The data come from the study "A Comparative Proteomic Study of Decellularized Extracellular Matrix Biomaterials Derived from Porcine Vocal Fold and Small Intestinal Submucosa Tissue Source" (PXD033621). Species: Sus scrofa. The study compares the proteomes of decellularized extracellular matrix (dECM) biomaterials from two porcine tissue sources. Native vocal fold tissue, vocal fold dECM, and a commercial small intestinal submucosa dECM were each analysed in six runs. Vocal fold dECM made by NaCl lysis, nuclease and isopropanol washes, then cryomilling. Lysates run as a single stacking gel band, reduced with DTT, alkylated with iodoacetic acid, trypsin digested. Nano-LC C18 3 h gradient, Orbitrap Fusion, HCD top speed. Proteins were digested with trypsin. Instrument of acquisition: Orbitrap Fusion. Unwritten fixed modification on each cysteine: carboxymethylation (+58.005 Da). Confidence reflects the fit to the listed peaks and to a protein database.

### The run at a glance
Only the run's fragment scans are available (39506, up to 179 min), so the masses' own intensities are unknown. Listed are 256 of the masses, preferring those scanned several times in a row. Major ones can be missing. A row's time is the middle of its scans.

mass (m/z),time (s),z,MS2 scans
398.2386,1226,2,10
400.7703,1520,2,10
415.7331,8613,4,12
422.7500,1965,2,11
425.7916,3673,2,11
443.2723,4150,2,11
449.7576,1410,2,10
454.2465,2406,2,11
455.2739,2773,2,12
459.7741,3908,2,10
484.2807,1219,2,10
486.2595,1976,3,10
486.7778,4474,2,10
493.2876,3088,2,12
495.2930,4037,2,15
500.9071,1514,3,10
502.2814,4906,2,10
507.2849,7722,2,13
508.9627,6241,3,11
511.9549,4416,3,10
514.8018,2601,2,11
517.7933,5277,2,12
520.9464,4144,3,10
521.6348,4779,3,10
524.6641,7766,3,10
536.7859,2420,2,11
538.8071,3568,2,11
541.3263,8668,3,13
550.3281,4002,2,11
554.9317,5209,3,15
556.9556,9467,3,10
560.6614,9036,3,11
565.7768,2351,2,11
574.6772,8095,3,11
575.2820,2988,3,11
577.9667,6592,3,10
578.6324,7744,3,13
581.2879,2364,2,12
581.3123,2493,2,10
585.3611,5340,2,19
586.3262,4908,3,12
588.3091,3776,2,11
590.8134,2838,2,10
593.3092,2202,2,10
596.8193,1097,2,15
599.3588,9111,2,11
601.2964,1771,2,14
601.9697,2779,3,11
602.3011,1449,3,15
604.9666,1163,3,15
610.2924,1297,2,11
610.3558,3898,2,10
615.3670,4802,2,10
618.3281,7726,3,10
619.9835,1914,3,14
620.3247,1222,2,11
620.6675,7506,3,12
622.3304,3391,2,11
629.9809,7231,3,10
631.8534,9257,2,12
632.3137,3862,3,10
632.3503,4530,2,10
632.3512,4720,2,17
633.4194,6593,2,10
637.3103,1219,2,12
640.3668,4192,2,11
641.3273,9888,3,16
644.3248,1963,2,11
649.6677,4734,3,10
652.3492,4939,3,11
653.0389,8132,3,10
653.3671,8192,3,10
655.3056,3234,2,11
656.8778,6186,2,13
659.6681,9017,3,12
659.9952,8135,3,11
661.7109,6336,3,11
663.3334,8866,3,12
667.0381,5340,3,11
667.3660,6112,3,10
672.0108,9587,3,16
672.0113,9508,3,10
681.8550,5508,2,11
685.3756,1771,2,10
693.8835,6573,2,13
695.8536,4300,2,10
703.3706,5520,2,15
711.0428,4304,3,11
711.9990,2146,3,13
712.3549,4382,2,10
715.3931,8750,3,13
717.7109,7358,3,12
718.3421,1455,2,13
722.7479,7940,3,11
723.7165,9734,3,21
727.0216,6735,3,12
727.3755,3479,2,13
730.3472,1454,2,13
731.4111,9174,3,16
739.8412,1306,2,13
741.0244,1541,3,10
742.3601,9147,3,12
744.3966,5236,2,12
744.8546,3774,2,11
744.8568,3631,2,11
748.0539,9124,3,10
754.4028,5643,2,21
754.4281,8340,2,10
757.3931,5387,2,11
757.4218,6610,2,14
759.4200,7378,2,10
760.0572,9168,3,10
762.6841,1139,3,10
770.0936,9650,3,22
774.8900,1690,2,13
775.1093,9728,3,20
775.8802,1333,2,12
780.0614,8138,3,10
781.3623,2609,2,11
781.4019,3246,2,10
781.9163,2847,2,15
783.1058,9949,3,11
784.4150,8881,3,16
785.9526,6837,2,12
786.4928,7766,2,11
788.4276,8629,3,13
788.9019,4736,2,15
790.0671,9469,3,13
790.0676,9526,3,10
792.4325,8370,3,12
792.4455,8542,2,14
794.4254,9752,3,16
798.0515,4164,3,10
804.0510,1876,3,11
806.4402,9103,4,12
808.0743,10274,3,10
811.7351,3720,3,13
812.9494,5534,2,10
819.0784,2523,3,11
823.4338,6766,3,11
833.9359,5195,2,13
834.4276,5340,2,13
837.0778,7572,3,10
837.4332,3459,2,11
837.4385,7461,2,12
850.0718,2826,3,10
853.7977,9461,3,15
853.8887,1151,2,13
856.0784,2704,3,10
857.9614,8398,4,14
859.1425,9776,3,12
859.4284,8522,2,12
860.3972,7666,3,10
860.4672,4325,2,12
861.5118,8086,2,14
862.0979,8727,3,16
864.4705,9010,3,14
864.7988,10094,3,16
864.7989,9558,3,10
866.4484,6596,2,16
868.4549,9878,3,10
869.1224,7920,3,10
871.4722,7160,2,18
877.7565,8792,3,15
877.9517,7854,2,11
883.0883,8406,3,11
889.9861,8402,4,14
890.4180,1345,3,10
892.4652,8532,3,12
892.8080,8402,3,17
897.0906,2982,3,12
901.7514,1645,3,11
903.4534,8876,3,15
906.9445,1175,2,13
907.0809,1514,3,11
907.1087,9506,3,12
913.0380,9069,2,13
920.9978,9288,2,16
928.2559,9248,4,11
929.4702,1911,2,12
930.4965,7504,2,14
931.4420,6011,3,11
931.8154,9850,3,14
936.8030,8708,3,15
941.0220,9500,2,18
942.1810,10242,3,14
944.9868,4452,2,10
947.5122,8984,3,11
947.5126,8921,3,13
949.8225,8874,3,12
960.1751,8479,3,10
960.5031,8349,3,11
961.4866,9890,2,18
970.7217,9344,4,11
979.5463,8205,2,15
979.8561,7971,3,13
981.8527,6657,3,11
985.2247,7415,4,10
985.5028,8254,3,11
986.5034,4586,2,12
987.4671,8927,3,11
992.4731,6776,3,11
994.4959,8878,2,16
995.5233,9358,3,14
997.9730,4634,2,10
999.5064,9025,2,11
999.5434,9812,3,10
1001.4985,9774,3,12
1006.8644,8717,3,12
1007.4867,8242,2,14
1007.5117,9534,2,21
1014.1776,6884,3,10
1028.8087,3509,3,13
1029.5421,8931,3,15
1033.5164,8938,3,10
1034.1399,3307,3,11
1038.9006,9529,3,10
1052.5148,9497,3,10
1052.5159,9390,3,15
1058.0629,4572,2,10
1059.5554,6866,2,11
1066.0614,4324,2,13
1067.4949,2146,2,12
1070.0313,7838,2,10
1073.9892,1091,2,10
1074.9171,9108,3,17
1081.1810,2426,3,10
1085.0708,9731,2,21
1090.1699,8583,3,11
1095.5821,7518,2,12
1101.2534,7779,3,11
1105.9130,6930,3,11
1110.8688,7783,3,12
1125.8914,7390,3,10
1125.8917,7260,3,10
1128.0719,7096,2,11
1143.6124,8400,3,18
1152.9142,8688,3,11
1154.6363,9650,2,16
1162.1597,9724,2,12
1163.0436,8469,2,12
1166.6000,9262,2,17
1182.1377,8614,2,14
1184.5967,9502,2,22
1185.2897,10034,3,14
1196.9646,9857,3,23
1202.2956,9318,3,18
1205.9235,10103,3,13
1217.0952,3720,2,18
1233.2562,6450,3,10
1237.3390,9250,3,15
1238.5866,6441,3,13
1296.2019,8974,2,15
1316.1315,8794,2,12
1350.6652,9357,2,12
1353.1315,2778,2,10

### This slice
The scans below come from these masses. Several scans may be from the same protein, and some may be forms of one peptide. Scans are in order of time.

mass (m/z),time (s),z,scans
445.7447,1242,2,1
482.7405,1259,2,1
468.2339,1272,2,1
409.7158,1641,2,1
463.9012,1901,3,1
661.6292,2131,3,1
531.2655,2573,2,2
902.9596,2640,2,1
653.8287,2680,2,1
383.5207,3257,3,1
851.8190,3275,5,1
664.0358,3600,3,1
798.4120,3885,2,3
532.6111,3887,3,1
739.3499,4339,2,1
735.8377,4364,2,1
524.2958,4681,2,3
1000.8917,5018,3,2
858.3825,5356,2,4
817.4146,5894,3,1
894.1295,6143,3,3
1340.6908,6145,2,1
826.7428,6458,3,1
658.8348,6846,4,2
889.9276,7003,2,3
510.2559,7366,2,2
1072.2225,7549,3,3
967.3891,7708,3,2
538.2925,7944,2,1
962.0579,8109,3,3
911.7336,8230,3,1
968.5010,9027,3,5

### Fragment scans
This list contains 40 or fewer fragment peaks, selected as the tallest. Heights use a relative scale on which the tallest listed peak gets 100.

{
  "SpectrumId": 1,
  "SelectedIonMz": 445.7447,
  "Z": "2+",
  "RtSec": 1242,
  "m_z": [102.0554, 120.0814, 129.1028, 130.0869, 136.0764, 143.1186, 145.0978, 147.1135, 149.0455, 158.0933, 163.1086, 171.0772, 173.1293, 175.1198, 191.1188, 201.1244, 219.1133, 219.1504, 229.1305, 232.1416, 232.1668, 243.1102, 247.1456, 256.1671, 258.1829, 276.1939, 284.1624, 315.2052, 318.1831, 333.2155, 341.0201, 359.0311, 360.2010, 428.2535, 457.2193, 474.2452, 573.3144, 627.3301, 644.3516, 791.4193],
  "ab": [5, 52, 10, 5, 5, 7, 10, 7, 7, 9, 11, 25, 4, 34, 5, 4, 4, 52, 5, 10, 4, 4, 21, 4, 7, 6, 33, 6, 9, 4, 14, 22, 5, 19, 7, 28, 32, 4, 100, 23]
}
Leading candidate: VFAVNQGR, probability 0.99
Source protein: Fibronectin (A0A8D1YVG8)
Fragment matches: 644.3516 = y6 | 219.1504 = a2 | 120.0814 = immonium F | 175.1198 = y1 | 573.3144 = y5 | 474.2452 = y4 | 791.4193 = y7 | 247.1456 = b2 | 232.1416 = y2 | 318.1831 = b3 | 158.0933 = y1-NH3 | 457.2193 = y4-NH3 | 191.1188 = internal FA-CO | 360.2010 = y3 | 219.1133 = internal FA | 243.1102 = internal NQ | 627.3301 = y6-NH3

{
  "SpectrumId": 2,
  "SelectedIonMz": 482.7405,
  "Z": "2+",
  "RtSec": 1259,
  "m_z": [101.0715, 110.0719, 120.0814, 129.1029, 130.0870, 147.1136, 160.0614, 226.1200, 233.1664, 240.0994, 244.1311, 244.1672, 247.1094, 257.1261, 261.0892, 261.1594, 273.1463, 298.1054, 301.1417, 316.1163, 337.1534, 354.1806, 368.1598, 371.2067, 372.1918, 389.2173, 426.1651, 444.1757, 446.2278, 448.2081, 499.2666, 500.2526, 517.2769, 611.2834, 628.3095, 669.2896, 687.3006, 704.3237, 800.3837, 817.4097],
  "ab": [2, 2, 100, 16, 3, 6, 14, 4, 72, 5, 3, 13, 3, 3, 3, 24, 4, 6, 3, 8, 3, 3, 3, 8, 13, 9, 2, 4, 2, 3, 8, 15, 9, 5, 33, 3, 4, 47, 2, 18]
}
Leading candidate: FLDEAQNK, probability 0.98
Source protein: protein-tyrosine-phosphatase (A0A4X1T1G8)
Fragment matches: 120.0814 = immonium F | 233.1664 = a2 | 704.3237 = b6 | 261.1594 = b2 | 817.4097 = y7 | 129.1029 = y1-H2O | 372.1918 = y3-NH3 | 389.2173 = y3 | 371.2067 = y3-H2O | 316.1163 = internal DEA | 298.1054 = internal DEA-H2O | 147.1136 = y1 | 444.1757 = internal DEAQ | 687.3006 = b6-NH3 | 130.0870 = y1-NH3 | 244.1311 = y2-NH3 | 101.0715 = immonium Q | 800.3837 = y7-NH3

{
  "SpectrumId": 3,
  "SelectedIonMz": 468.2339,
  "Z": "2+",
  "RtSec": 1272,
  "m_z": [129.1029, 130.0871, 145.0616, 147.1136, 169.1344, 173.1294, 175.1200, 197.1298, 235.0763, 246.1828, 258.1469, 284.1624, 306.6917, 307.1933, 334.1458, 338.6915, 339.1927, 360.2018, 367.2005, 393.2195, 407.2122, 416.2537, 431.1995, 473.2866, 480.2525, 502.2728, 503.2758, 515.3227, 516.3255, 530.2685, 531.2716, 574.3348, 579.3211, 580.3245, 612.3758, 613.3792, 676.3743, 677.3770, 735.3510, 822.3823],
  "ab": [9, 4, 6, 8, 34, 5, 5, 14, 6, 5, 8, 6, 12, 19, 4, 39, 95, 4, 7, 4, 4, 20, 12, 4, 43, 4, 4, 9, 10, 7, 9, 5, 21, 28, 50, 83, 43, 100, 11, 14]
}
Leading candidate: ISCTIANR, probability 0.90
Source protein: Fibronectin (A0A8D1YVG8)
Fragment matches: 822.3823 = y7 | 735.3510 = y6 | 173.1294 = a2 | 574.3348 = y5 | 175.1200 = y1 | 360.2018 = y3 | 334.1458 = a3 | 473.2866 = y4

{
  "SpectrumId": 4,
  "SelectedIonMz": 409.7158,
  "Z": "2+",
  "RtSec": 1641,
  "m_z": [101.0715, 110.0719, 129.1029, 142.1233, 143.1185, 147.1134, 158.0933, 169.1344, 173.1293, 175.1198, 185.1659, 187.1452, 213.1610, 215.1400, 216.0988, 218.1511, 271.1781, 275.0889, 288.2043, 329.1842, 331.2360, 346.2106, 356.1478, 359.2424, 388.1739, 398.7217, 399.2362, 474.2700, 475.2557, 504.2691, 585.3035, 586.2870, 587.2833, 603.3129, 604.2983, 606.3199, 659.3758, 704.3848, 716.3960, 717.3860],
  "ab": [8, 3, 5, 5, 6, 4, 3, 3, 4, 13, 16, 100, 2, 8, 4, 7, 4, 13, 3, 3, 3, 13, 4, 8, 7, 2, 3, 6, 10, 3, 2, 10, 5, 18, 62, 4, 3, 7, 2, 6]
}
Leading candidate: LTEEQAK, probability 0.85; or anything else, probability 0.15
Source protein: Discs large MAGUK scaffold protein 2 (DLG2, A0A8D0JXU6)
Fragment matches: 187.1452 = a2 | 604.2983 = y5 | 346.2106 = y3 | 586.2870 = y5-H2O | 475.2557 = y4 | 101.0715 = immonium Q | 215.1400 = b2 | 218.1511 = y2 | 129.1029 = y1-H2O | 147.1134 = y1 | 329.1842 = y3-NH3

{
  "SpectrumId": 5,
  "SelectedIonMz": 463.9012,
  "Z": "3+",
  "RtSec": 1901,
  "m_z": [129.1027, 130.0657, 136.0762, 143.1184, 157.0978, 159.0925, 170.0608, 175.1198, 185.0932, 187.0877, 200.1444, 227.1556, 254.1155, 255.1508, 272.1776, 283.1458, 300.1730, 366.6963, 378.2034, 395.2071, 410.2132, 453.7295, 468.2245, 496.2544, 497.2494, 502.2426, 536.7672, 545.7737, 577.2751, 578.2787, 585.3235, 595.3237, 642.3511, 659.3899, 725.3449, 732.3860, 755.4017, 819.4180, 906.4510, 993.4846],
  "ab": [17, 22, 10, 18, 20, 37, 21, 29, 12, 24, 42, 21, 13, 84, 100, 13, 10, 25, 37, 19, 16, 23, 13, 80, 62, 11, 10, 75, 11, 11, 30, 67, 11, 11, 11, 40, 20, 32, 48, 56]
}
Leading candidate: WLPSSSHVTGYR, probability 0.99
Source protein: Fibronectin (A0A8D1YVG8)
Fragment matches: 272.1776 = a2 | 496.2544 = y4 | 545.7737 = y10^2 | 595.3237 = y5 | 497.2494 = y9^2 | 993.4846 = y9 | 906.4510 = y8 | 732.3860 = y6 | 159.0925 = immonium W | 819.4180 = y7 | 175.1198 = y1 | 366.6963 = y6^2 | 453.7295 = y8^2 | 157.0978 = internal PS-CO | 395.2071 = y3 | 410.2132 = y7^2 | 185.0932 = internal PS | 300.1730 = b2 | 536.7672 = y10-H2O^2 | 136.0762 = immonium Y

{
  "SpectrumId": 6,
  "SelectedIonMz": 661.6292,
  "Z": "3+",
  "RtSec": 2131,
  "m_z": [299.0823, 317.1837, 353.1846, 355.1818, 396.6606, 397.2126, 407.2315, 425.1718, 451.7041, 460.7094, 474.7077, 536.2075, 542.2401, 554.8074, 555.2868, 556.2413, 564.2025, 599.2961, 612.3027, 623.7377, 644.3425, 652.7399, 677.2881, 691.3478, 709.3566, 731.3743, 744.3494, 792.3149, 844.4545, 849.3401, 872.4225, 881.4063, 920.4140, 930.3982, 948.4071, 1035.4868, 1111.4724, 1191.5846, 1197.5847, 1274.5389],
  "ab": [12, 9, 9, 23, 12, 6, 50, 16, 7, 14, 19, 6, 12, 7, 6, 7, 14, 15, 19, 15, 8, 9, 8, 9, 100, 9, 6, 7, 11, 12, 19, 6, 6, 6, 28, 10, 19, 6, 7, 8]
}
Leading candidate: CHAGHLN[+0.9840]GVYYPGGTYSK, probability 0.99
Source protein: Fibrinogen gamma chain (FGG, A0A8D1JIK3)
Fragment matches: 709.3566 = y7 | 948.4071 = b9 | 355.1818 = y7^2 | 1111.4724 = b10 | 474.7077 = b9^2 | 872.4225 = y8 | 612.3027 = y6 | 425.1718 = b8^2 | 564.2025 = b5 | 299.0823 = b2 | 849.3401 = b8 | 396.6606 = b7^2 | 1035.4868 = y9 | 691.3478 = y7-H2O | 677.2881 = b6 | 1274.5389 = b11 | 556.2413 = b10^2 | 792.3149 = b7 | 1191.5846 = y11 | 536.2075 = a5 | 920.4140 = a9 | 930.3982 = b9-H2O | 397.2126 = y3 | 555.2868 = y5

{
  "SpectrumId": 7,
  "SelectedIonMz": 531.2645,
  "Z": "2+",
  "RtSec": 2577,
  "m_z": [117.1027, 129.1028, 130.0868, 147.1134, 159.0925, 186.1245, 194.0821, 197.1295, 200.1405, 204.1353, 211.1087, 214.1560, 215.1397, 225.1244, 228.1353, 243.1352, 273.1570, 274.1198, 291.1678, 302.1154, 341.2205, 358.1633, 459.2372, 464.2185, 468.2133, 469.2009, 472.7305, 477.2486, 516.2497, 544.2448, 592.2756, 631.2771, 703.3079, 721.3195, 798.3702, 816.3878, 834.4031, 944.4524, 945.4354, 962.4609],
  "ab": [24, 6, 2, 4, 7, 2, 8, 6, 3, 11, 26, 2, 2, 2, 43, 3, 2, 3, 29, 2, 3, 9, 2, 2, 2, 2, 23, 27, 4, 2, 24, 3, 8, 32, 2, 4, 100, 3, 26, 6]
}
Leading candidate: VQLEDWSGK, probability 0.99
Source protein: Fibrinogen gamma chain (FGG, A0A8D1JIK3)
Fragment matches: 834.4031 = y7 | 228.1353 = b2 | 721.3195 = y6 | 291.1678 = y3 | 477.2486 = y4 | 211.1087 = b2-NH3 | 945.4354 = y8-NH3 | 592.2756 = y5 | 472.7305 = y8-H2O^2 | 204.1353 = y2 | 358.1633 = internal LED | 703.3079 = y6-H2O | 159.0925 = immonium W | 129.1028 = y1-H2O | 962.4609 = y8 | 816.3878 = y7-H2O | 147.1134 = y1 | 274.1198 = internal WS | 341.2205 = b3 | 200.1405 = a2 | 243.1352 = internal LE | 944.4524 = y8-H2O | 273.1570 = y3-H2O | 302.1154 = internal DW | 544.2448 = internal LEDW | 459.2372 = y4-H2O | 215.1397 = internal LE-CO | 186.1245 = y2-H2O | 225.1244 = internal LE-H2O | 130.0868 = y1-NH3

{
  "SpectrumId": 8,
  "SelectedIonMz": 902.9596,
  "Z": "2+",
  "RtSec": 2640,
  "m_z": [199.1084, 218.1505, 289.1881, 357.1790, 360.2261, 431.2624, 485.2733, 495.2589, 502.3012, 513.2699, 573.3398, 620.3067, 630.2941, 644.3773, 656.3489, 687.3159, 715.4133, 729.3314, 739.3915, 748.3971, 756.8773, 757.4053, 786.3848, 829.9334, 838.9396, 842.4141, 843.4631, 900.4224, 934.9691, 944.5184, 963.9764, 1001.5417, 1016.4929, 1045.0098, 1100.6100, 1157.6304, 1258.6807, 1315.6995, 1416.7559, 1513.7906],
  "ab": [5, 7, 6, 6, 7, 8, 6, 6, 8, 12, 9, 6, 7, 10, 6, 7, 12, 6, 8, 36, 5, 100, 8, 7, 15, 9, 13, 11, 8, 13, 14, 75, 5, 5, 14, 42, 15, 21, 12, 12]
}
Leading candidate: AGYPTGTGVGTQAAAAAAAAK, probability 0.99
Source protein: Elastin (A0A480N1Y7)
Fragment matches: 757.4053 = y18^2 | 1001.5417 = y12 | 1157.6304 = y14 | 748.3971 = y18-H2O^2 | 1315.6995 = y16 | 1258.6807 = y15 | 838.9396 = y19^2 | 1100.6100 = y13 | 843.4631 = y10 | 944.5184 = y11 | 513.2699 = internal PTGTGV | 1416.7559 = y17 | 1513.7906 = y18 | 715.4133 = y9 | 644.3773 = y8 | 573.3398 = y7 | 786.3848 = b9-H2O | 502.3012 = y6 | 431.2624 = y5 | 687.3159 = b8-H2O | 360.2261 = y4 | 630.2941 = b7-H2O | 829.9334 = y19-H2O^2 | 218.1505 = y2 | 485.2733 = y6-NH3 | 289.1881 = y3 | 357.1790 = internal PTGT | 199.1084 = internal PT

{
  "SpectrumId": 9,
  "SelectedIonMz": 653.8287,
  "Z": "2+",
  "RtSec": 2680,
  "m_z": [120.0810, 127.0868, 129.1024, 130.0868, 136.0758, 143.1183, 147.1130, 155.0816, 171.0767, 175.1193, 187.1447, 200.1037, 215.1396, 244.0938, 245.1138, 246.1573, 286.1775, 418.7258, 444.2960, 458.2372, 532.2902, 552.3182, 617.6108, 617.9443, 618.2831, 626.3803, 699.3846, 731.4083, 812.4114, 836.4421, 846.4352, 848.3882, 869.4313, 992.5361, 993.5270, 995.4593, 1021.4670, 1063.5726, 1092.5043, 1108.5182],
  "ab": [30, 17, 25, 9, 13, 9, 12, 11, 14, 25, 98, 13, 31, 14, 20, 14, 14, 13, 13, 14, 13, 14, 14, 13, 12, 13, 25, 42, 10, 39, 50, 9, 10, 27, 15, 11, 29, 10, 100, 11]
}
Leading candidate: DGAAGVHFIYTR, probability 0.99
Source protein: Heterogeneous nuclear ribonucleoprotein F (HNRNPF, A0A4X1U2Y8)
Fragment matches: 836.4421 = y6 | 120.0810 = immonium F | 992.5361 = y8 | 175.1193 = y1 | 699.3846 = y5 | 244.0938 = b3 | 552.3182 = y4 | 136.0758 = immonium Y | 418.7258 = y6^2 | 200.1037 = internal GAA | 532.2902 = y9^2 | 1063.5726 = y9

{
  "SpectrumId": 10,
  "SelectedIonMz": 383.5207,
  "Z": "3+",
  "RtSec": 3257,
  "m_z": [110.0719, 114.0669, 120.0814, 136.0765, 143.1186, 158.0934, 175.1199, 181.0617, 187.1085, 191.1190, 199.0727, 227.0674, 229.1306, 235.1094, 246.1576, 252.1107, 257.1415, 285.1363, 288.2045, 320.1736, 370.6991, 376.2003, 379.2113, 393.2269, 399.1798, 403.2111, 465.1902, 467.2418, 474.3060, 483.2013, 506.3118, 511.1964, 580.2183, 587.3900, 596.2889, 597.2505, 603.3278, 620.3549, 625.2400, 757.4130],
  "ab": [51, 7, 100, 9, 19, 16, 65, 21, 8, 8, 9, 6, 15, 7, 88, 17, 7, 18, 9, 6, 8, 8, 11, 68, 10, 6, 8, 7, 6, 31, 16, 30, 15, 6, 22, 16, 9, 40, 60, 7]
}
Leading candidate: EDFHNLFAR, probability 0.99
Source protein: Kelch like family member 23 (SSB, A0A8D1RS28)
Fragment matches: 120.0814 = immonium F | 246.1576 = y2 | 393.2269 = y3 | 175.1199 = y1 | 625.2400 = b5-H2O | 110.0719 = immonium H | 620.3549 = y5 | 511.1964 = b4-H2O | 285.1363 = internal FH | 252.1107 = internal HN | 506.3118 = y4 | 158.0934 = y1-NH3 | 229.1306 = y2-NH3 | 379.2113 = y6^2 | 399.1798 = internal FHN | 603.3278 = y5-NH3 | 370.6991 = y6-NH3^2 | 376.2003 = y3-NH3 | 257.1415 = internal FH-CO | 757.4130 = y6 | 227.0674 = b2-H2O

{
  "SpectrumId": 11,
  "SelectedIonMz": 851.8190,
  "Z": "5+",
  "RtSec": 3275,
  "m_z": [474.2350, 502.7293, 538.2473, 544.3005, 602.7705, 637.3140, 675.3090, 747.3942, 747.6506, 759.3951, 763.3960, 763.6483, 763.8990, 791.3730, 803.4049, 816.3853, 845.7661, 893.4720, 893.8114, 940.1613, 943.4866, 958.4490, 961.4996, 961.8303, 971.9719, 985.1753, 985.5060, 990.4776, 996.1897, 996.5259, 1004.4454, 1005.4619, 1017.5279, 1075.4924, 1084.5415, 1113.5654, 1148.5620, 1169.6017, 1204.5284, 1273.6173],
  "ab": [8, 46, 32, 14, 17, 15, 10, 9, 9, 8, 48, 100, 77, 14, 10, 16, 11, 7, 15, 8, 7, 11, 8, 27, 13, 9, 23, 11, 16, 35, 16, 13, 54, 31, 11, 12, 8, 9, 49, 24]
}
Leading candidate: AHVHVSEEDAEPAGM[+15.9949]LQVLGPKPTLPEGTEDTVKEDAANR isolated at M+1, probability 0.55; or AHVHVSEEDAEP[+15.9949]AGMLQVLGPKPTLPEGTEDTVKEDAANR isolated at M+1, probability 0.25; or anything else, probability 0.20
The peaks do not settle the modification site.
Source protein: Gelsolin (GSN, P20305)
Fragment matches under the best match: 1017.5279 = y29^3 | 1204.5284 = b11 | 502.7293 = b9^2 | 538.2473 = b10^2 | 1075.4924 = b10 | 961.8303 = y27^3 M+1 | 985.5060 = y9-H2O | 602.7705 = b11^2 | 1004.4454 = b9 | 816.3853 = y15^2 | 893.8114 = y25^3 M+1 | 544.3005 = b5 | 971.9719 = y18^2 | 1084.5415 = y20^2 | 675.3090 = y6 | 803.4049 = y7 | 1169.6017 = y22^2 | 985.1753 = y28^3 | 961.4996 = y27^3 | 893.4720 = y25^3

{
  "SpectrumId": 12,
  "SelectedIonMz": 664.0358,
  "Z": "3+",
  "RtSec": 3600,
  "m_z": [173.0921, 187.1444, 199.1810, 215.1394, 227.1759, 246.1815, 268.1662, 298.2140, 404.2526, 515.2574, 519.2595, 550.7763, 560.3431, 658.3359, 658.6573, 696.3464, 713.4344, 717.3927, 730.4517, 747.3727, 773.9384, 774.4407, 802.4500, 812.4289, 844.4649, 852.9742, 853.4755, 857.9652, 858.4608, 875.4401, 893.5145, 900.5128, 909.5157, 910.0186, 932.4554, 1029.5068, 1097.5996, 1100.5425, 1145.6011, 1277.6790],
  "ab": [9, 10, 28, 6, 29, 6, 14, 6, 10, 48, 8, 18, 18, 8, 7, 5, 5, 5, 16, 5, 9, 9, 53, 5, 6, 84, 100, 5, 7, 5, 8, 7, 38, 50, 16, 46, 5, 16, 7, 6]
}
Leading candidate: ATLTGLRPGTEYGIGVSAVK, probability 0.99
Source protein: Tenascin (TNC, Q29116)
Fragment matches: 853.4755 = y17^2 M+1 | 852.9742 = y17^2 | 802.4500 = y16^2 | 910.0186 = y18^2 M+1 | 909.5157 = y18^2 | 560.3431 = y6 | 730.4517 = y8 | 268.1662 = b3-H2O | 404.2526 = y4 | 187.1444 = internal TL-CO | 774.4407 = y15^2 M+1 | 173.0921 = b2 | 773.9384 = y15^2 | 893.5145 = y9 | 900.5128 = y18-H2O^2 | 1277.6790 = y13 | 246.1815 = y2 | 215.1394 = internal TL | 844.4649 = y17-NH3^2 | 1097.5996 = b11 | 717.3927 = y14^2 | 713.4344 = b7
Further peaks fit a co-eluting peptide: LLAPGQEVWADK, 2+, precursor 663.86. Ions: 227.1759 = b2 | 298.2140 = b3 | 519.2595 = y4 | 747.3727 = y6 | 932.4554 = y8 | 1029.5068 = y9 | 1100.5425 = y10

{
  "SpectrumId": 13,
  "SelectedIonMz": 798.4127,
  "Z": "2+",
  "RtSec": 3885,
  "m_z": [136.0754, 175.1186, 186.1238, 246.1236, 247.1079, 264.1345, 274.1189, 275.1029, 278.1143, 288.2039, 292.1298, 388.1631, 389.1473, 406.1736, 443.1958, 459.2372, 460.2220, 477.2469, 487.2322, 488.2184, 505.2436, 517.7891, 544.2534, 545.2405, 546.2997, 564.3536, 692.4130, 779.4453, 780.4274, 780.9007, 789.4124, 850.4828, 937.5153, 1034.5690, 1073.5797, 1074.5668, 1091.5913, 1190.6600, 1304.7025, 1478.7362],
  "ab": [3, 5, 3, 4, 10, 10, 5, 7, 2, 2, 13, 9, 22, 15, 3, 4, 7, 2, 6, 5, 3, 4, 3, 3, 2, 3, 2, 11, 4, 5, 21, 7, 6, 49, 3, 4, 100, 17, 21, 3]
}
Leading candidate: QYNVGPSASQYLLR, probability 0.99
Source protein: Fibronectin (A0A8D1YVG8)
Fragment matches: 1091.5913 = y10 | 1034.5690 = y9 | 389.1473 = b3-NH3 | 789.4124 = precursor-H2O^2 | 1304.7025 = y12 | 1190.6600 = y11 | 406.1736 = b3 | 292.1298 = b2 | 779.4453 = y6 | 264.1345 = a2 | 388.1631 = b3-H2O | 850.4828 = y7 | 275.1029 = b2-NH3 | 487.2322 = b4-H2O | 937.5153 = y8 | 175.1186 = y1 | 274.1189 = b2-H2O | 488.2184 = b4-NH3 | 517.7891 = y9^2 | 1074.5668 = y10-NH3 | 545.2405 = b5-NH3 | 505.2436 = b4 | 564.3536 = y4 | 544.2534 = b5-H2O | 1073.5797 = y10-H2O | 136.0754 = immonium Y | 477.2469 = a4 | 278.1143 = internal YN | 692.4130 = y5 | 288.2039 = y2 | 546.2997 = y10^2

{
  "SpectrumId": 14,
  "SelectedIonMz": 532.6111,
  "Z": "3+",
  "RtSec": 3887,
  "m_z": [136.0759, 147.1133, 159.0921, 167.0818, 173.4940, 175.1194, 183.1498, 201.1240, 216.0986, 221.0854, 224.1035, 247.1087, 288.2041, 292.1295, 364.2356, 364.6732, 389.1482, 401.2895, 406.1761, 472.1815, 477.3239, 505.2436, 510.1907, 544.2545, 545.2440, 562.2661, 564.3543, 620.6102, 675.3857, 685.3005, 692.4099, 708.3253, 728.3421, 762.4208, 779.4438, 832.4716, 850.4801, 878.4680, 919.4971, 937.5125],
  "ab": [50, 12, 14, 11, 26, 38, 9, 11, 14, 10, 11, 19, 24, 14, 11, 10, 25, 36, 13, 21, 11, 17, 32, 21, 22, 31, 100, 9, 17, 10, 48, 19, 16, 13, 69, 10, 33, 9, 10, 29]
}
Same neutral mass as scan 13, in a different charge state and at about the same time. Shared peaks include scan 13's b4, y1, y2, y4, y5, y6, y7 and y8.
Leading candidate: QYNVGPSASQYLLR, probability 0.99
Source protein: Fibronectin (A0A8D1YVG8)
Fragment matches: 564.3543 = y4 | 779.4438 = y6 | 136.0759 = immonium Y | 692.4099 = y5 | 175.1194 = y1 | 401.2895 = y3 | 850.4801 = y7 | 562.2661 = b5 | 937.5125 = y8 | 389.1482 = b3-NH3 | 288.2041 = y2 | 545.2440 = b5-NH3 | 544.2545 = b5-H2O | 675.3857 = y5-NH3 | 505.2436 = b4 | 728.3421 = b7-H2O | 216.0986 = internal SQ | 292.1295 = b2 | 762.4208 = y6-NH3 | 406.1761 = b3 | 919.4971 = y8-H2O | 832.4716 = y7-H2O

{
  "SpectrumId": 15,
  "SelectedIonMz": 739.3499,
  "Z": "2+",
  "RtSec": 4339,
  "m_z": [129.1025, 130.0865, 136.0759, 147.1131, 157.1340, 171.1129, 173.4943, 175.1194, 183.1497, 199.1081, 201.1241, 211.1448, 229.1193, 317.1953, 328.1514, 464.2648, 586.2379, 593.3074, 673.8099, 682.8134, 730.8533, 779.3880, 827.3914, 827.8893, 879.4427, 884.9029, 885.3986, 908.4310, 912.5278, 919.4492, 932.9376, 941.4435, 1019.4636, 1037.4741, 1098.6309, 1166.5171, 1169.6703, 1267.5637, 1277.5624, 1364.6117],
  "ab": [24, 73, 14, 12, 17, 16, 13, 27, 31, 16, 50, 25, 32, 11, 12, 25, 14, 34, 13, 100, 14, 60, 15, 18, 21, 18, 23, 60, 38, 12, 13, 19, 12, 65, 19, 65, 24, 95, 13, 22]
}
Leading candidate: LPTEEEWEFAAR, probability 0.99
Source protein: Inactive C-alpha-formylglycine-generating enzyme 2 (A0A8D1NMV5)
Fragment matches: 682.8134 = y11^2 | 1267.5637 = y10 | 1166.5171 = y9 | 1037.4741 = y8 | 779.3880 = y6 | 908.4310 = y7 | 593.3074 = y5 | 183.1497 = a2 | 175.1194 = y1 | 211.1448 = b2 | 464.2648 = y4 | 885.3986 = b7 | 1364.6117 = y11 | 199.1081 = internal PT | 171.1129 = internal PT-CO | 586.2379 = internal PTEEE | 673.8099 = y11-H2O^2 | 328.1514 = internal PTE | 1019.4636 = y8-H2O | 317.1953 = y3

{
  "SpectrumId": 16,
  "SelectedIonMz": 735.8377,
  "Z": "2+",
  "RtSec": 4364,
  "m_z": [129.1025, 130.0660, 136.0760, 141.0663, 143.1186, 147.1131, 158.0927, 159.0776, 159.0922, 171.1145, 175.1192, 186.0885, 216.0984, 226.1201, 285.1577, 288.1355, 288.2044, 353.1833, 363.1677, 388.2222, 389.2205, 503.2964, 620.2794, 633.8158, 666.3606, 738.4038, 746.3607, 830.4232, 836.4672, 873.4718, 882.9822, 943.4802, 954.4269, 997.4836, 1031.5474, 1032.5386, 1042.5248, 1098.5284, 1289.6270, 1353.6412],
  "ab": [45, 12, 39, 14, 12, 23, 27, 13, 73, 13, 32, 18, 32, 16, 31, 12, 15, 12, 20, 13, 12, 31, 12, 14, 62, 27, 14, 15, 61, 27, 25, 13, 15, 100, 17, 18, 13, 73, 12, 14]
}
Leading candidate: GEWTCVAYSQLR, probability 0.99
Source protein: Fibronectin (A0A8D1YVG8)
Fragment matches: 997.4836 = y8 | 159.0922 = immonium W | 1098.5284 = y9 | 666.3606 = y5 | 836.4672 = y7 | 136.0760 = immonium Y | 175.1192 = y1 | 216.0984 = internal SQ | 503.2964 = y4 | 158.0927 = y1-NH3 | 288.2044 = y2 | 159.0776 = a2 | 171.1145 = internal VA | 143.1186 = internal VA-CO | 288.1355 = internal WT

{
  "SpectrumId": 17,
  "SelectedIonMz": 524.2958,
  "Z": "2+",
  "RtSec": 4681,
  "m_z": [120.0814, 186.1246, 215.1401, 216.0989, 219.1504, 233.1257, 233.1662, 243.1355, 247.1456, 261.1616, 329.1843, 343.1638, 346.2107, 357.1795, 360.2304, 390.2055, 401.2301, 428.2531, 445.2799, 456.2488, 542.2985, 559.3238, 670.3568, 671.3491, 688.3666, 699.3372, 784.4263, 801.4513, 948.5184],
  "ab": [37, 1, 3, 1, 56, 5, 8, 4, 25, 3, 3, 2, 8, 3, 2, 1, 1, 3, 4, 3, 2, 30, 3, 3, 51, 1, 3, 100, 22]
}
Leading candidate: VFLENGQIK, probability 0.99
Source protein: FERM and PDZ domain containing 3 (FRMPD3, A0A8D1AL80)
Fragment matches: 801.4513 = y7 | 219.1504 = a2 | 688.3666 = y6 | 120.0814 = immonium F | 559.3238 = y5 | 247.1456 = b2 | 948.5184 = y8 | 233.1662 = internal FL-CO | 445.2799 = y4 | 243.1355 = internal LE | 670.3568 = y6-H2O | 215.1401 = internal LE-CO | 261.1616 = internal FL | 784.4263 = y7-NH3 | 357.1795 = internal LEN | 428.2531 = y4-NH3 | 360.2304 = b3 | 542.2985 = y5-NH3 | 390.2055 = internal FLE | 401.2301 = y7^2

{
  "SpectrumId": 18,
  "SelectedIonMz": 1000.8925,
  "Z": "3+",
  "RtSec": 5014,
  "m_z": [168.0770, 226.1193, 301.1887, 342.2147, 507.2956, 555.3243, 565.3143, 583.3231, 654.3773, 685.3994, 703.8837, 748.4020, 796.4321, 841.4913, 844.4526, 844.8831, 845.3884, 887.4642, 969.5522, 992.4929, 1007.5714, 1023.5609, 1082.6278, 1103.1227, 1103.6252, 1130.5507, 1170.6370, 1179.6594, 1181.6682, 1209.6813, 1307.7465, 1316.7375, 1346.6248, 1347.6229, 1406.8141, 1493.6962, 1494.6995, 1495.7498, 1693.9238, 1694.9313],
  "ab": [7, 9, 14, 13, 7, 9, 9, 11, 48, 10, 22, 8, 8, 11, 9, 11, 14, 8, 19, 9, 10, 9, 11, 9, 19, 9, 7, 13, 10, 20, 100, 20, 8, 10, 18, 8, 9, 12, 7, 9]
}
Leading candidate: AGAGLGGVGGVGGLGVSTGAVVPQLGAGVGAGAKPGK, probability 0.90
Source protein: Elastin (A0A480N1Y7)
Fragment matches: 1307.7465 = y15 | 654.3773 = y15^2 | 1209.6813 = y29^2 | 1103.6252 = y26^2 M+1 | 969.5522 = y12 | 1406.8141 = y16 | 301.1887 = y3 | 1179.6594 = b16 | 841.4913 = y10 | 583.3231 = b8 | 1082.6278 = y13 | 685.3994 = y8 | 1023.5609 = b14 | 226.1193 = internal PQ | 1103.1227 = y26^2 | 1694.9313 = b22 M+1 | 565.3143 = b8-H2O | 555.3243 = a8 | 796.4321 = b11 | 1693.9238 = b22

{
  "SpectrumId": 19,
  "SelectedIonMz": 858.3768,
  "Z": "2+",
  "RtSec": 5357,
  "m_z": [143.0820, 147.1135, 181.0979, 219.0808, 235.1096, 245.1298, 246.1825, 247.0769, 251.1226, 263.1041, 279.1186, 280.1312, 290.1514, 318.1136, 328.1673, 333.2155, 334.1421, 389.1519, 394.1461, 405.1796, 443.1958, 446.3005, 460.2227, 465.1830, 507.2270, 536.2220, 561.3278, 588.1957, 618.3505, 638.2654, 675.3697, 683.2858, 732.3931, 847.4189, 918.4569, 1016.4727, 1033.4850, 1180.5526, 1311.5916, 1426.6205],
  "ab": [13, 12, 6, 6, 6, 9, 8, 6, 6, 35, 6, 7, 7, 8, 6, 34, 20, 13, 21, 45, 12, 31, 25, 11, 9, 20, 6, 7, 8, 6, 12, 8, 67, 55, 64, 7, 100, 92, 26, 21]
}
Leading candidate: AAFDMFDADGGGDISVK, probability 0.90
Source protein: Troponin C, skeletal muscle (TNNC2, P02587)
Fragment matches: 1033.4850 = y11 | 1180.5526 = y12 | 732.3931 = y8 | 918.4569 = y10 | 847.4189 = y9 | 405.1796 = b4 | 263.1041 = internal FD | 333.2155 = y3 | 446.3005 = y4 | 1311.5916 = y13 | 394.1461 = internal FDM | 1426.6205 = y14 | 536.2220 = b5 | 334.1421 = internal AFD | 143.0820 = b2 | 147.1135 = y1 | 675.3697 = y7 | 465.1830 = internal AFDM | 683.2858 = b6 | 246.1825 = y2 | 618.3505 = y6 | 290.1514 = b3 | 247.0769 = internal DM | 219.0808 = internal DM-CO | 279.1186 = internal MF | 235.1096 = internal FD-CO | 561.3278 = y5 | 251.1226 = internal MF-CO

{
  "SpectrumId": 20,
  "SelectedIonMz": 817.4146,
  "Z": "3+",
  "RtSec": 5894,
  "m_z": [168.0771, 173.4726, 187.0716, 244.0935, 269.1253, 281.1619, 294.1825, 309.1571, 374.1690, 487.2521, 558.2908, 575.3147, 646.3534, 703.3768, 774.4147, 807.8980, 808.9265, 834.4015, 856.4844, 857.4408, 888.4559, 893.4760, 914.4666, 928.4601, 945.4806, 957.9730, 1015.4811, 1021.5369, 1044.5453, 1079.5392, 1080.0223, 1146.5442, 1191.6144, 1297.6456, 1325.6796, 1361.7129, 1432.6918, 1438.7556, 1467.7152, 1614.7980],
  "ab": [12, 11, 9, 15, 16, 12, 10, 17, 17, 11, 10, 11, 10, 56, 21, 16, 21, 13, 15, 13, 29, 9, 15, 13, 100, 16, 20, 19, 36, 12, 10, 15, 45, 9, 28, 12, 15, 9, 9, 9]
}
Leading candidate: SSQALAFEPSAGIFVGNAGATGLER, probability 0.99
Source protein: Collagen alpha-1(XV) chain (A0A480RME8)
Fragment matches: 945.4806 = y10 | 703.3768 = y7 | 1191.6144 = y12 | 1044.5453 = y11 | 888.4559 = y9 | 774.4147 = y8 | 808.9265 = y17^2 | 374.1690 = b4 | 1146.5442 = b12 | 834.4015 = b8 | 1361.7129 = y14 | 575.3147 = y5 | 487.2521 = b5 | 646.3534 = y6 | 558.2908 = b6

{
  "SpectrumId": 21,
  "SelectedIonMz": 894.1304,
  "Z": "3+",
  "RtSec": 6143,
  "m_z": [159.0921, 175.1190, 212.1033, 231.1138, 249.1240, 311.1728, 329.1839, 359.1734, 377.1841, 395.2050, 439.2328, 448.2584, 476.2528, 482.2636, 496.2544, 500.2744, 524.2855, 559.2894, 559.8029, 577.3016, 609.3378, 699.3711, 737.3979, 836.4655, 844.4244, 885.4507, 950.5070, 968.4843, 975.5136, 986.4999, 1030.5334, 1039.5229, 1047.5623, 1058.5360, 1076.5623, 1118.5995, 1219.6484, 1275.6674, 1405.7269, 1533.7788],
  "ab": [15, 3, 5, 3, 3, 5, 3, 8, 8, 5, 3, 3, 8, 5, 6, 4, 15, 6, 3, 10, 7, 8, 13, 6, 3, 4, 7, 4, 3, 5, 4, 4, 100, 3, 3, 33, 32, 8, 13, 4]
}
Leading candidate: FTQVTPTSLTAQWTAPNVQLTGYR, probability 0.99
Source protein: Fibronectin (A0A8D1YVG8)
Fragment matches: 1047.5623 = y9 | 1118.5995 = y10 | 1219.6484 = y11 | 159.0921 = immonium W | 524.2855 = y9^2 | 737.3979 = y6 | 1405.7269 = y12 | 577.3016 = b5 | 377.1841 = b3 | 476.2528 = b4 | 359.1734 = b3-H2O | 1275.6674 = b12 | 609.3378 = y5 | 950.5070 = y8 | 836.4655 = y7 | 496.2544 = y4 | 559.2894 = b5-H2O | 311.1728 = internal PNV | 395.2050 = y3 | 212.1033 = internal PN | 1533.7788 = y13 | 1030.5334 = y9-NH3 | 500.2744 = internal PTSLT | 975.5136 = b9 | 1076.5623 = b10 | 231.1138 = b2-H2O | 249.1240 = b2 | 559.8029 = y10^2 | 329.1839 = internal TQV | 439.2328 = internal PNVQ | 175.1190 = y1 | 448.2584 = a4 | 844.4244 = b8-H2O

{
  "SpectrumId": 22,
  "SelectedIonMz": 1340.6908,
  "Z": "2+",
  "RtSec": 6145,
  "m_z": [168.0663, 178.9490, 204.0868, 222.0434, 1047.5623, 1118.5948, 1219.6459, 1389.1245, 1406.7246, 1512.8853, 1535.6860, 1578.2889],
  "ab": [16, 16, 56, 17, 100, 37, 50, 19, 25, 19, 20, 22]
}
Same neutral mass as scan 21, at another charge and at about the same time. The peaks in common include scan 21's y9, y10 and y11.
Leading candidate: FTQVTPTSLTAQWTAPNVQLTGYR, probability 0.60; or anything else, probability 0.40
Source protein: Fibronectin (A0A8D1YVG8), if the peptide is right
Fragment matches: 1047.5623 = y9 | 1219.6459 = y11 | 1118.5948 = y10

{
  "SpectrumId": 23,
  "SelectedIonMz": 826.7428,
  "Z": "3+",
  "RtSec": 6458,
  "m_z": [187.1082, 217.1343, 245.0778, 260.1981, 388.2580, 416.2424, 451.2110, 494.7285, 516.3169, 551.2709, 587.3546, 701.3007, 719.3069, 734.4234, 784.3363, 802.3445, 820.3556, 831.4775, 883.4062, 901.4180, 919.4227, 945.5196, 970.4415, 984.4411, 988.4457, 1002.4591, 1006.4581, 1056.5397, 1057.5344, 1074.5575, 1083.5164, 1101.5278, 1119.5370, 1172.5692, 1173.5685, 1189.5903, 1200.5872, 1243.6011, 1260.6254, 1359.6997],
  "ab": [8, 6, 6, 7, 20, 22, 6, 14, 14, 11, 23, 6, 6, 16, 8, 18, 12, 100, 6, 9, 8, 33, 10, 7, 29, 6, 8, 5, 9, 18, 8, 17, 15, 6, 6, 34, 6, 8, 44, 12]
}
Leading candidate: VSN[+0.9840]GAGTMTVSLVADENPFAQGALK, probability 0.90
Source protein: Gelsolin (GSN, P20305)
Fragment matches: 831.4775 = y8 | 1260.6254 = y12 | 1189.5903 = y11 | 945.5196 = y9 | 988.4457 = b11-H2O | 587.3546 = y6 | 416.2424 = y8^2 | 388.2580 = y4 | 1074.5575 = y10 | 802.3445 = b9-H2O | 1101.5278 = b12-H2O | 734.4234 = y7 | 1119.5370 = b12 | 516.3169 = y5 | 1359.6997 = y13 | 820.3556 = b9 | 901.4180 = b10-H2O | 1057.5344 = y10-NH3 | 919.4227 = b10 | 1006.4581 = b11 | 1243.6011 = y12-NH3 | 187.1082 = b2 | 260.1981 = y2 | 245.0778 = internal DE | 1173.5685 = y11-NH3 M+1 | 701.3007 = b8-H2O | 719.3069 = b8 | 1172.5692 = y11-NH3

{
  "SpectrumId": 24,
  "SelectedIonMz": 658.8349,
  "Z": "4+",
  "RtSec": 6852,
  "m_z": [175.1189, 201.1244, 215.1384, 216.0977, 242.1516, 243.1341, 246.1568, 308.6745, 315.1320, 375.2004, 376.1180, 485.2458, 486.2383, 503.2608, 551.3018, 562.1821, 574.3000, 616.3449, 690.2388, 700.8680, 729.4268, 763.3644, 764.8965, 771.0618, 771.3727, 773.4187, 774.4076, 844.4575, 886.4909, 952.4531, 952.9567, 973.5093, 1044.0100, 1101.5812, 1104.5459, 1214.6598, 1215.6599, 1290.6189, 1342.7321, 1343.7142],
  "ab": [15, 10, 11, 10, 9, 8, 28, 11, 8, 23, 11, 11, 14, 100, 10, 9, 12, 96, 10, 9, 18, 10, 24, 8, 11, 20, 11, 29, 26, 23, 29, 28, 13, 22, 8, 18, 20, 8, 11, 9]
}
Leading candidate: no peptide assigned

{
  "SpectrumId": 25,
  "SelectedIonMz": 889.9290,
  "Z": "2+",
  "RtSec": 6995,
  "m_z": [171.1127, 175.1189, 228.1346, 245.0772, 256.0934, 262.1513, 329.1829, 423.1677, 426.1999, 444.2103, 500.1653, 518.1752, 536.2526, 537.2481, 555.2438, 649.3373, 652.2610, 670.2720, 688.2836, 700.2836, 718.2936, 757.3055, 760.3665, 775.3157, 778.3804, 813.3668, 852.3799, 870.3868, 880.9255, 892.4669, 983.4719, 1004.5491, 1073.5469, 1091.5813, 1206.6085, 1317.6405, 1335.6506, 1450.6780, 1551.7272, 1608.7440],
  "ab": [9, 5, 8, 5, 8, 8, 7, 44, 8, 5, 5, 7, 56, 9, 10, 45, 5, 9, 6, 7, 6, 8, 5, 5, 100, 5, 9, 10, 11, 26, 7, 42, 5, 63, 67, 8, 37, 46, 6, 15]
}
Leading candidate: GLGTDEDSLIEIICSR, probability 0.99
Source protein: Annexin A2 (ANXA2, P19620)
Fragment matches: 778.3804 = y6 | 1206.6085 = y10 | 1091.5813 = y9 | 536.2526 = y4 | 1450.6780 = y12 | 649.3373 = y5 | 423.1677 = y3 | 1004.5491 = y8 | 1335.6506 = y11 | 1608.7440 = y14 | 880.9255 = precursor-H2O^2 | 870.3868 = b9-H2O | 555.2438 = b6-H2O | 171.1127 = b2 | 670.2720 = b7-H2O | 426.1999 = b5-H2O | 262.1513 = y2 | 228.1346 = b3 | 757.3055 = b8-H2O | 1317.6405 = y11-H2O | 329.1829 = b4 | 983.4719 = b10-H2O | 1551.7272 = y13 | 688.2836 = b7 | 175.1189 = y1 | 760.3665 = y6-H2O | 444.2103 = b5 | 245.0772 = internal DE | 775.3157 = b8

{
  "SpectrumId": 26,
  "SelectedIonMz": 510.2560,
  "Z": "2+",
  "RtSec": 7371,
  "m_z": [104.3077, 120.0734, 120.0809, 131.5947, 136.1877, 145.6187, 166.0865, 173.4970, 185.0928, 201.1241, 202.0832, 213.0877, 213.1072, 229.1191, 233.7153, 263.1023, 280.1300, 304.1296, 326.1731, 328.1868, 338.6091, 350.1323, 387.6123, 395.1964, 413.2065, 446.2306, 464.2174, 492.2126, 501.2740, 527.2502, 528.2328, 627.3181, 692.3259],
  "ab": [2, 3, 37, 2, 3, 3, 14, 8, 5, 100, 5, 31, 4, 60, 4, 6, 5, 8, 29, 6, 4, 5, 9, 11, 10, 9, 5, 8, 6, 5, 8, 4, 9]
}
Leading candidate: unknown

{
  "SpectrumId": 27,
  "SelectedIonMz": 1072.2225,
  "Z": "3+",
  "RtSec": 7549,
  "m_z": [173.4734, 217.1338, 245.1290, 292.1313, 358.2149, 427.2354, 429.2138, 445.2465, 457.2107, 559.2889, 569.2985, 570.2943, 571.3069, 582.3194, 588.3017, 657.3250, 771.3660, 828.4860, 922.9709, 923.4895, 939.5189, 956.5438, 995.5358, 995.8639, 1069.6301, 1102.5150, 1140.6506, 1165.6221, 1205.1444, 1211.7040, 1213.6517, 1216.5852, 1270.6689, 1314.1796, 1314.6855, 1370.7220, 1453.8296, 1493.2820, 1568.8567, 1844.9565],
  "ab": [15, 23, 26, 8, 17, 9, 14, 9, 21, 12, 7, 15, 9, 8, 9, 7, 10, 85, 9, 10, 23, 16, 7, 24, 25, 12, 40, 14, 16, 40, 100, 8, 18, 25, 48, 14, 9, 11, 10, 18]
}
Leading candidate: ETPFLSNPGTNLVFEDEIAALQPEVDKLK, probability 0.90
Source protein: 5'-nucleotidase (NT5E, A0A8D0X3A8)
Fragment matches: 1213.6517 = y22^2 | 828.4860 = y7 | 1314.6855 = y24^2 M+1 | 1211.7040 = y11 | 1140.6506 = y10 | 245.1290 = internal PF | 1314.1796 = y24^2 | 1069.6301 = y9 | 217.1338 = internal PF-CO | 939.5189 = y8-NH3 | 457.2107 = b4-H2O | 1270.6689 = y23^2 | 1844.9565 = y16 | 358.2149 = internal PFL | 1205.1444 = y22-NH3^2 | 956.5438 = y8 | 570.2943 = b5-H2O | 1370.7220 = b13 | 559.2889 = internal PFLSN | 771.3660 = b7-H2O | 1568.8567 = y14 | 1453.8296 = y13 | 445.2465 = internal PFLS | 588.3017 = b5 | 922.9709 = y16^2 | 657.3250 = b6-H2O | 569.2985 = internal PEVDK

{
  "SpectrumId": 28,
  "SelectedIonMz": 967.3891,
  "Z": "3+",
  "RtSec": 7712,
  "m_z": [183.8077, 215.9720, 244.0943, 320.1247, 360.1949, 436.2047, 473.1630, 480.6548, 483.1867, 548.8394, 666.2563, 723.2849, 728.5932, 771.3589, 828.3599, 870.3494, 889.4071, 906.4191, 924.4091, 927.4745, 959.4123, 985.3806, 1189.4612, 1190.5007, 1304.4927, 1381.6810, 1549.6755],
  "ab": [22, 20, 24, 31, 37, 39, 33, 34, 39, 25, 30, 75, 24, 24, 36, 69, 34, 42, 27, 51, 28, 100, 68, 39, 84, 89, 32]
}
Leading candidate: M[+15.9949]TYAYFLGGDAGDAFDGFDFGDDSSDK, probability 0.90
Source protein: Fibrinogen gamma chain (FGG, A0A8D1JIK3)
Fragment matches: 985.3806 = y9 | 1304.4927 = y12 | 723.2849 = y7 | 870.3494 = y8 | 1189.4612 = y11 | 906.4191 = b7 | 436.2047 = y4 | 483.1867 = b4 | 320.1247 = internal FDG | 666.2563 = y6 | 244.0943 = internal GDA

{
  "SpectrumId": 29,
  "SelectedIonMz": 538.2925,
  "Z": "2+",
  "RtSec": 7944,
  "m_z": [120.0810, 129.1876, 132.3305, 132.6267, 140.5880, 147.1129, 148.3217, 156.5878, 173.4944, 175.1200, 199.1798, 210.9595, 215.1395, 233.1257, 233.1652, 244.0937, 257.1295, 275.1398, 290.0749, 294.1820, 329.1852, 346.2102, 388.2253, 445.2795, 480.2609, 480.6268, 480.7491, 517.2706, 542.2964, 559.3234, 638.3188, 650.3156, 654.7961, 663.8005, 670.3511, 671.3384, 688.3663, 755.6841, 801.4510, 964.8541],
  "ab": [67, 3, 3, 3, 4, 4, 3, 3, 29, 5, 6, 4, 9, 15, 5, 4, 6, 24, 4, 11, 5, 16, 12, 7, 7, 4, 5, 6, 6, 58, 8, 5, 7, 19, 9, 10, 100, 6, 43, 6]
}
Against scan 17, this peptide measures about 27.99 Da heavier. Shared peaks include that scan's y4, y5, y6 and y7. Moved by the same mass: that scan's b2 to 275.1398, b3 to 388.2253.
Leading candidate: [+27.9949]-VFLENGQIK, probability 0.85; or anything else, probability 0.15
Source protein: FERM and PDZ domain containing 3 (FRMPD3, A0A8D1AL80)
Fragment matches: 688.3663 = y6 | 120.0810 = immonium F | 559.3234 = y5 | 801.4510 = y7 | 275.1398 = b2 | 388.2253 = b3 | 671.3384 = y6-NH3 | 670.3511 = y6-H2O | 445.2795 = y4 | 542.2964 = y5-NH3 | 257.1295 = b2-H2O | 517.2706 = b4 | 147.1129 = y1 | 244.0937 = internal EN

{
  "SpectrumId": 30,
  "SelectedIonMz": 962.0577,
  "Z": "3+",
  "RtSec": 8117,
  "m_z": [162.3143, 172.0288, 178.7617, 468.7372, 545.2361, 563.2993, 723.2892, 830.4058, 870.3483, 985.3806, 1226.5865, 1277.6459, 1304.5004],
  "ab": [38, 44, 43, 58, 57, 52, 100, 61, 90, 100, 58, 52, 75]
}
Relative to scan 28, the neutral mass is about 15.99 Da lighter. The peaks in common include that scan's y7, y8, y9 and y12.
Leading candidate: MTYAYFLGGDAGDAFDGFDFGDDSSDK, probability 0.60; or anything else, probability 0.40
Source protein: Fibrinogen gamma chain (FGG, A0A8D1JIK3), if the peptide is right
Fragment matches: 985.3806 = y9 | 723.2892 = y7 | 870.3483 = y8 | 1304.5004 = y12 | 545.2361 = internal YAYF

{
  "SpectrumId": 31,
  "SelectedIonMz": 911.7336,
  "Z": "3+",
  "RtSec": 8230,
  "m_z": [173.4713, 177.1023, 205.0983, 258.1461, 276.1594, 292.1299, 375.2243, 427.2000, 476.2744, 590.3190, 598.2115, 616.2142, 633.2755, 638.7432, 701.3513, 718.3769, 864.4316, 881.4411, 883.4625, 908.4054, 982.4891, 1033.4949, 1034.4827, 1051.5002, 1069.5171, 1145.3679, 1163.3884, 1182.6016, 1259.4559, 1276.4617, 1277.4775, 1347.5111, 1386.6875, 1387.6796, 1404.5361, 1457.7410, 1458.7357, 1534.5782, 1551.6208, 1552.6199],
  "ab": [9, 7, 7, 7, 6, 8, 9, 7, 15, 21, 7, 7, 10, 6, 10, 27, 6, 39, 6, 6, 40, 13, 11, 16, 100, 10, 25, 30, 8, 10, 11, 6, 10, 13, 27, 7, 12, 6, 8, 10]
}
Leading candidate: FGSYCPTMCGIAGFLSTYQNTVEK, probability 0.99
Source protein: Fibrinogen gamma chain (FGG, A0A8D1JIK3)
Fragment matches: 1069.5171 = y9 | 982.4891 = y8 | 881.4411 = y7 | 1182.6016 = y10 | 1404.5361 = b13 | 718.3769 = y6 | 1163.3884 = b10 | 590.3190 = y5 | 1051.5002 = y9-H2O | 476.2744 = y4 | 1387.6796 = y12 M+1 | 1458.7357 = y13 M+1 | 1386.6875 = y12 | 1145.3679 = b10-H2O | 701.3513 = y6-NH3 | 1276.4617 = b11 | 1552.6199 = b14 M+1 | 375.2243 = y3 | 292.1299 = b3 | 1551.6208 = b14 | 616.2142 = b5 | 258.1461 = y2-H2O | 1457.7410 = y13 | 205.0983 = b2 | 177.1023 = a2 | 598.2115 = b5-H2O | 1347.5111 = b12 | 276.1594 = y2

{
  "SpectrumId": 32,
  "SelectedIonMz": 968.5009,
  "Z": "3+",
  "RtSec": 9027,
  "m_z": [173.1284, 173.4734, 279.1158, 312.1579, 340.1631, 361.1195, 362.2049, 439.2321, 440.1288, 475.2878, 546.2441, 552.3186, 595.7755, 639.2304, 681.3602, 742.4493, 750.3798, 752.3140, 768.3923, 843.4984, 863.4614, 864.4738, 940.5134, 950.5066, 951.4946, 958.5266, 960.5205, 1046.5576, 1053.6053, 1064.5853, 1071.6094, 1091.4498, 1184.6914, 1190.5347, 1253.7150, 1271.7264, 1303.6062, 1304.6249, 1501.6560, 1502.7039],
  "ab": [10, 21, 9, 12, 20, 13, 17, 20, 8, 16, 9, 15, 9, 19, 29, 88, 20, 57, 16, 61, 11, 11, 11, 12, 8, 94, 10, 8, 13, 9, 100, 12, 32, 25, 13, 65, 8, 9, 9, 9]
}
Leading candidate: FMCAQLPNQVLESISIIDTPGILSGAK, probability 0.99
Source protein: EH domain containing 2 (EHD2, A0A8D0QZ29)
Fragment matches: 1071.6094 = y11 | 958.5266 = y10 | 742.4493 = y8 | 1271.7264 = y13 | 843.4984 = y9 | 752.3140 = b6 | 1184.6914 = y12 | 681.3602 = internal PNQVLE | 1190.5347 = b10 | 439.2321 = internal PNQV | 340.1631 = internal PNQ | 639.2304 = b5 | 362.2049 = y4 | 475.2878 = y5 | 552.3186 = internal PNQVL | 361.1195 = internal CAQ | 1053.6053 = y11-H2O | 1253.7150 = y13-H2O | 940.5134 = y10-H2O | 279.1158 = b2 | 1303.6062 = b11 | 440.1288 = b3

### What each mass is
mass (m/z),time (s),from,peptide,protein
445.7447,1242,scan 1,VFAVNQGR,Fibronectin (A0A8D1YVG8)
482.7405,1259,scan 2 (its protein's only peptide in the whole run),FLDEAQNK,protein-tyrosine-phosphatase (A0A4X1T1G8) (rests on one peptide)
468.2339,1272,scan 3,ISCTIANR,Fibronectin (A0A8D1YVG8)
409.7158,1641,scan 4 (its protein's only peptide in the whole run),LTEEQAK,DLG2 (rests on one peptide)
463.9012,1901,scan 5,WLPSSSHVTGYR,Fibronectin (A0A8D1YVG8)
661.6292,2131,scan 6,CHAGHLN[+0.9840]GVYYPGGTYSK,FGG
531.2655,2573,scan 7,VQLEDWSGK,FGG
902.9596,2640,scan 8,AGYPTGTGVGTQAAAAAAAAK,Elastin (A0A480N1Y7)
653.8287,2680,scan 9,DGAAGVHFIYTR,HNRNPF
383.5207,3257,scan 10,EDFHNLFAR,SSB
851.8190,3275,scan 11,AHVHVSEEDAEPAGM[+15.9949]LQVLGPKPTLPEGTEDTVKEDAANR isolated at M+1 (site uncertain),GSN
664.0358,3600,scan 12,ATLTGLRPGTEYGIGVSAVK,TNC
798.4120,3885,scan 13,QYNVGPSASQYLLR,Fibronectin (A0A8D1YVG8)
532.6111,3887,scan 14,QYNVGPSASQYLLR,Fibronectin (A0A8D1YVG8)
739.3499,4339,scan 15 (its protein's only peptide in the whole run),LPTEEEWEFAAR,Inactive C-alpha-formylglycine-generating enzyme 2 (A0A8D1NMV5) (rests on one peptide)
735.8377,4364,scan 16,GEWTCVAYSQLR,Fibronectin (A0A8D1YVG8)
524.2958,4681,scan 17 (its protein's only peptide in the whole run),VFLENGQIK,FRMPD3 (rests on one peptide)
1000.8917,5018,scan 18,AGAGLGGVGGVGGLGVSTGAVVPQLGAGVGAGAKPGK,Elastin (A0A480N1Y7)
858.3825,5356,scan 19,AAFDMFDADGGGDISVK,TNNC2
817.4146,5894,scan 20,SSQALAFEPSAGIFVGNAGATGLER,Collagen alpha-1(XV) chain (A0A480RME8)
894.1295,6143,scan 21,FTQVTPTSLTAQWTAPNVQLTGYR,Fibronectin (A0A8D1YVG8)
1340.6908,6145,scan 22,FTQVTPTSLTAQWTAPNVQLTGYR (uncertain),"Fibronectin (A0A8D1YVG8), if the peptide is right"
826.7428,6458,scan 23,VSN[+0.9840]GAGTMTVSLVADENPFAQGALK,GSN
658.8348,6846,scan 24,not assigned,-
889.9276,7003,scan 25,GLGTDEDSLIEIICSR,ANXA2
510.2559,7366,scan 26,not assigned,-
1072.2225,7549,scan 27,ETPFLSNPGTNLVFEDEIAALQPEVDKLK,NT5E
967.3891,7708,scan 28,M[+15.9949]TYAYFLGGDAGDAFDGFDFGDDSSDK,FGG
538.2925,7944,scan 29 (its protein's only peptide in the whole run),[+27.9949]-VFLENGQIK,FRMPD3 (rests on one peptide)
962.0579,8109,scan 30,MTYAYFLGGDAGDAFDGFDFGDDSSDK (uncertain),"FGG, if the peptide is right"
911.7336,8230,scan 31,FGSYCPTMCGIAGFLSTYQNTVEK,FGG
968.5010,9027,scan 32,FMCAQLPNQVLESISIIDTPGILSGAK,EHD2

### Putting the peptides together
- Scans 1, 3, 5, 13, 14, 16 and 21: 6 peptides of Fibronectin (A0A8D1YVG8). These scans cover residues 133-140, 505-516, 978-985, 1042-1055, 1563-1574 and 1731-1754 of its 2339 residues. Scan 22 may belong here too.
- Scans 6, 7, 28 and 31: 4 peptides of Fibrinogen gamma chain (FGG, A0A8D1JIK3). These scans cover residues 42-65, 275-283, 303-329 and 366-383 of its 454 residues. Scan 30 may belong here too.
- Scans 8 and 18: 2 peptides of Elastin (A0A480N1Y7). These scans cover residues 109-145 and 249-269 of its 770 residues.
- Scans 11 and 23: 2 peptides of Gelsolin (GSN, P20305). These scans cover residues 246-285 and 293-317 of its 772 residues.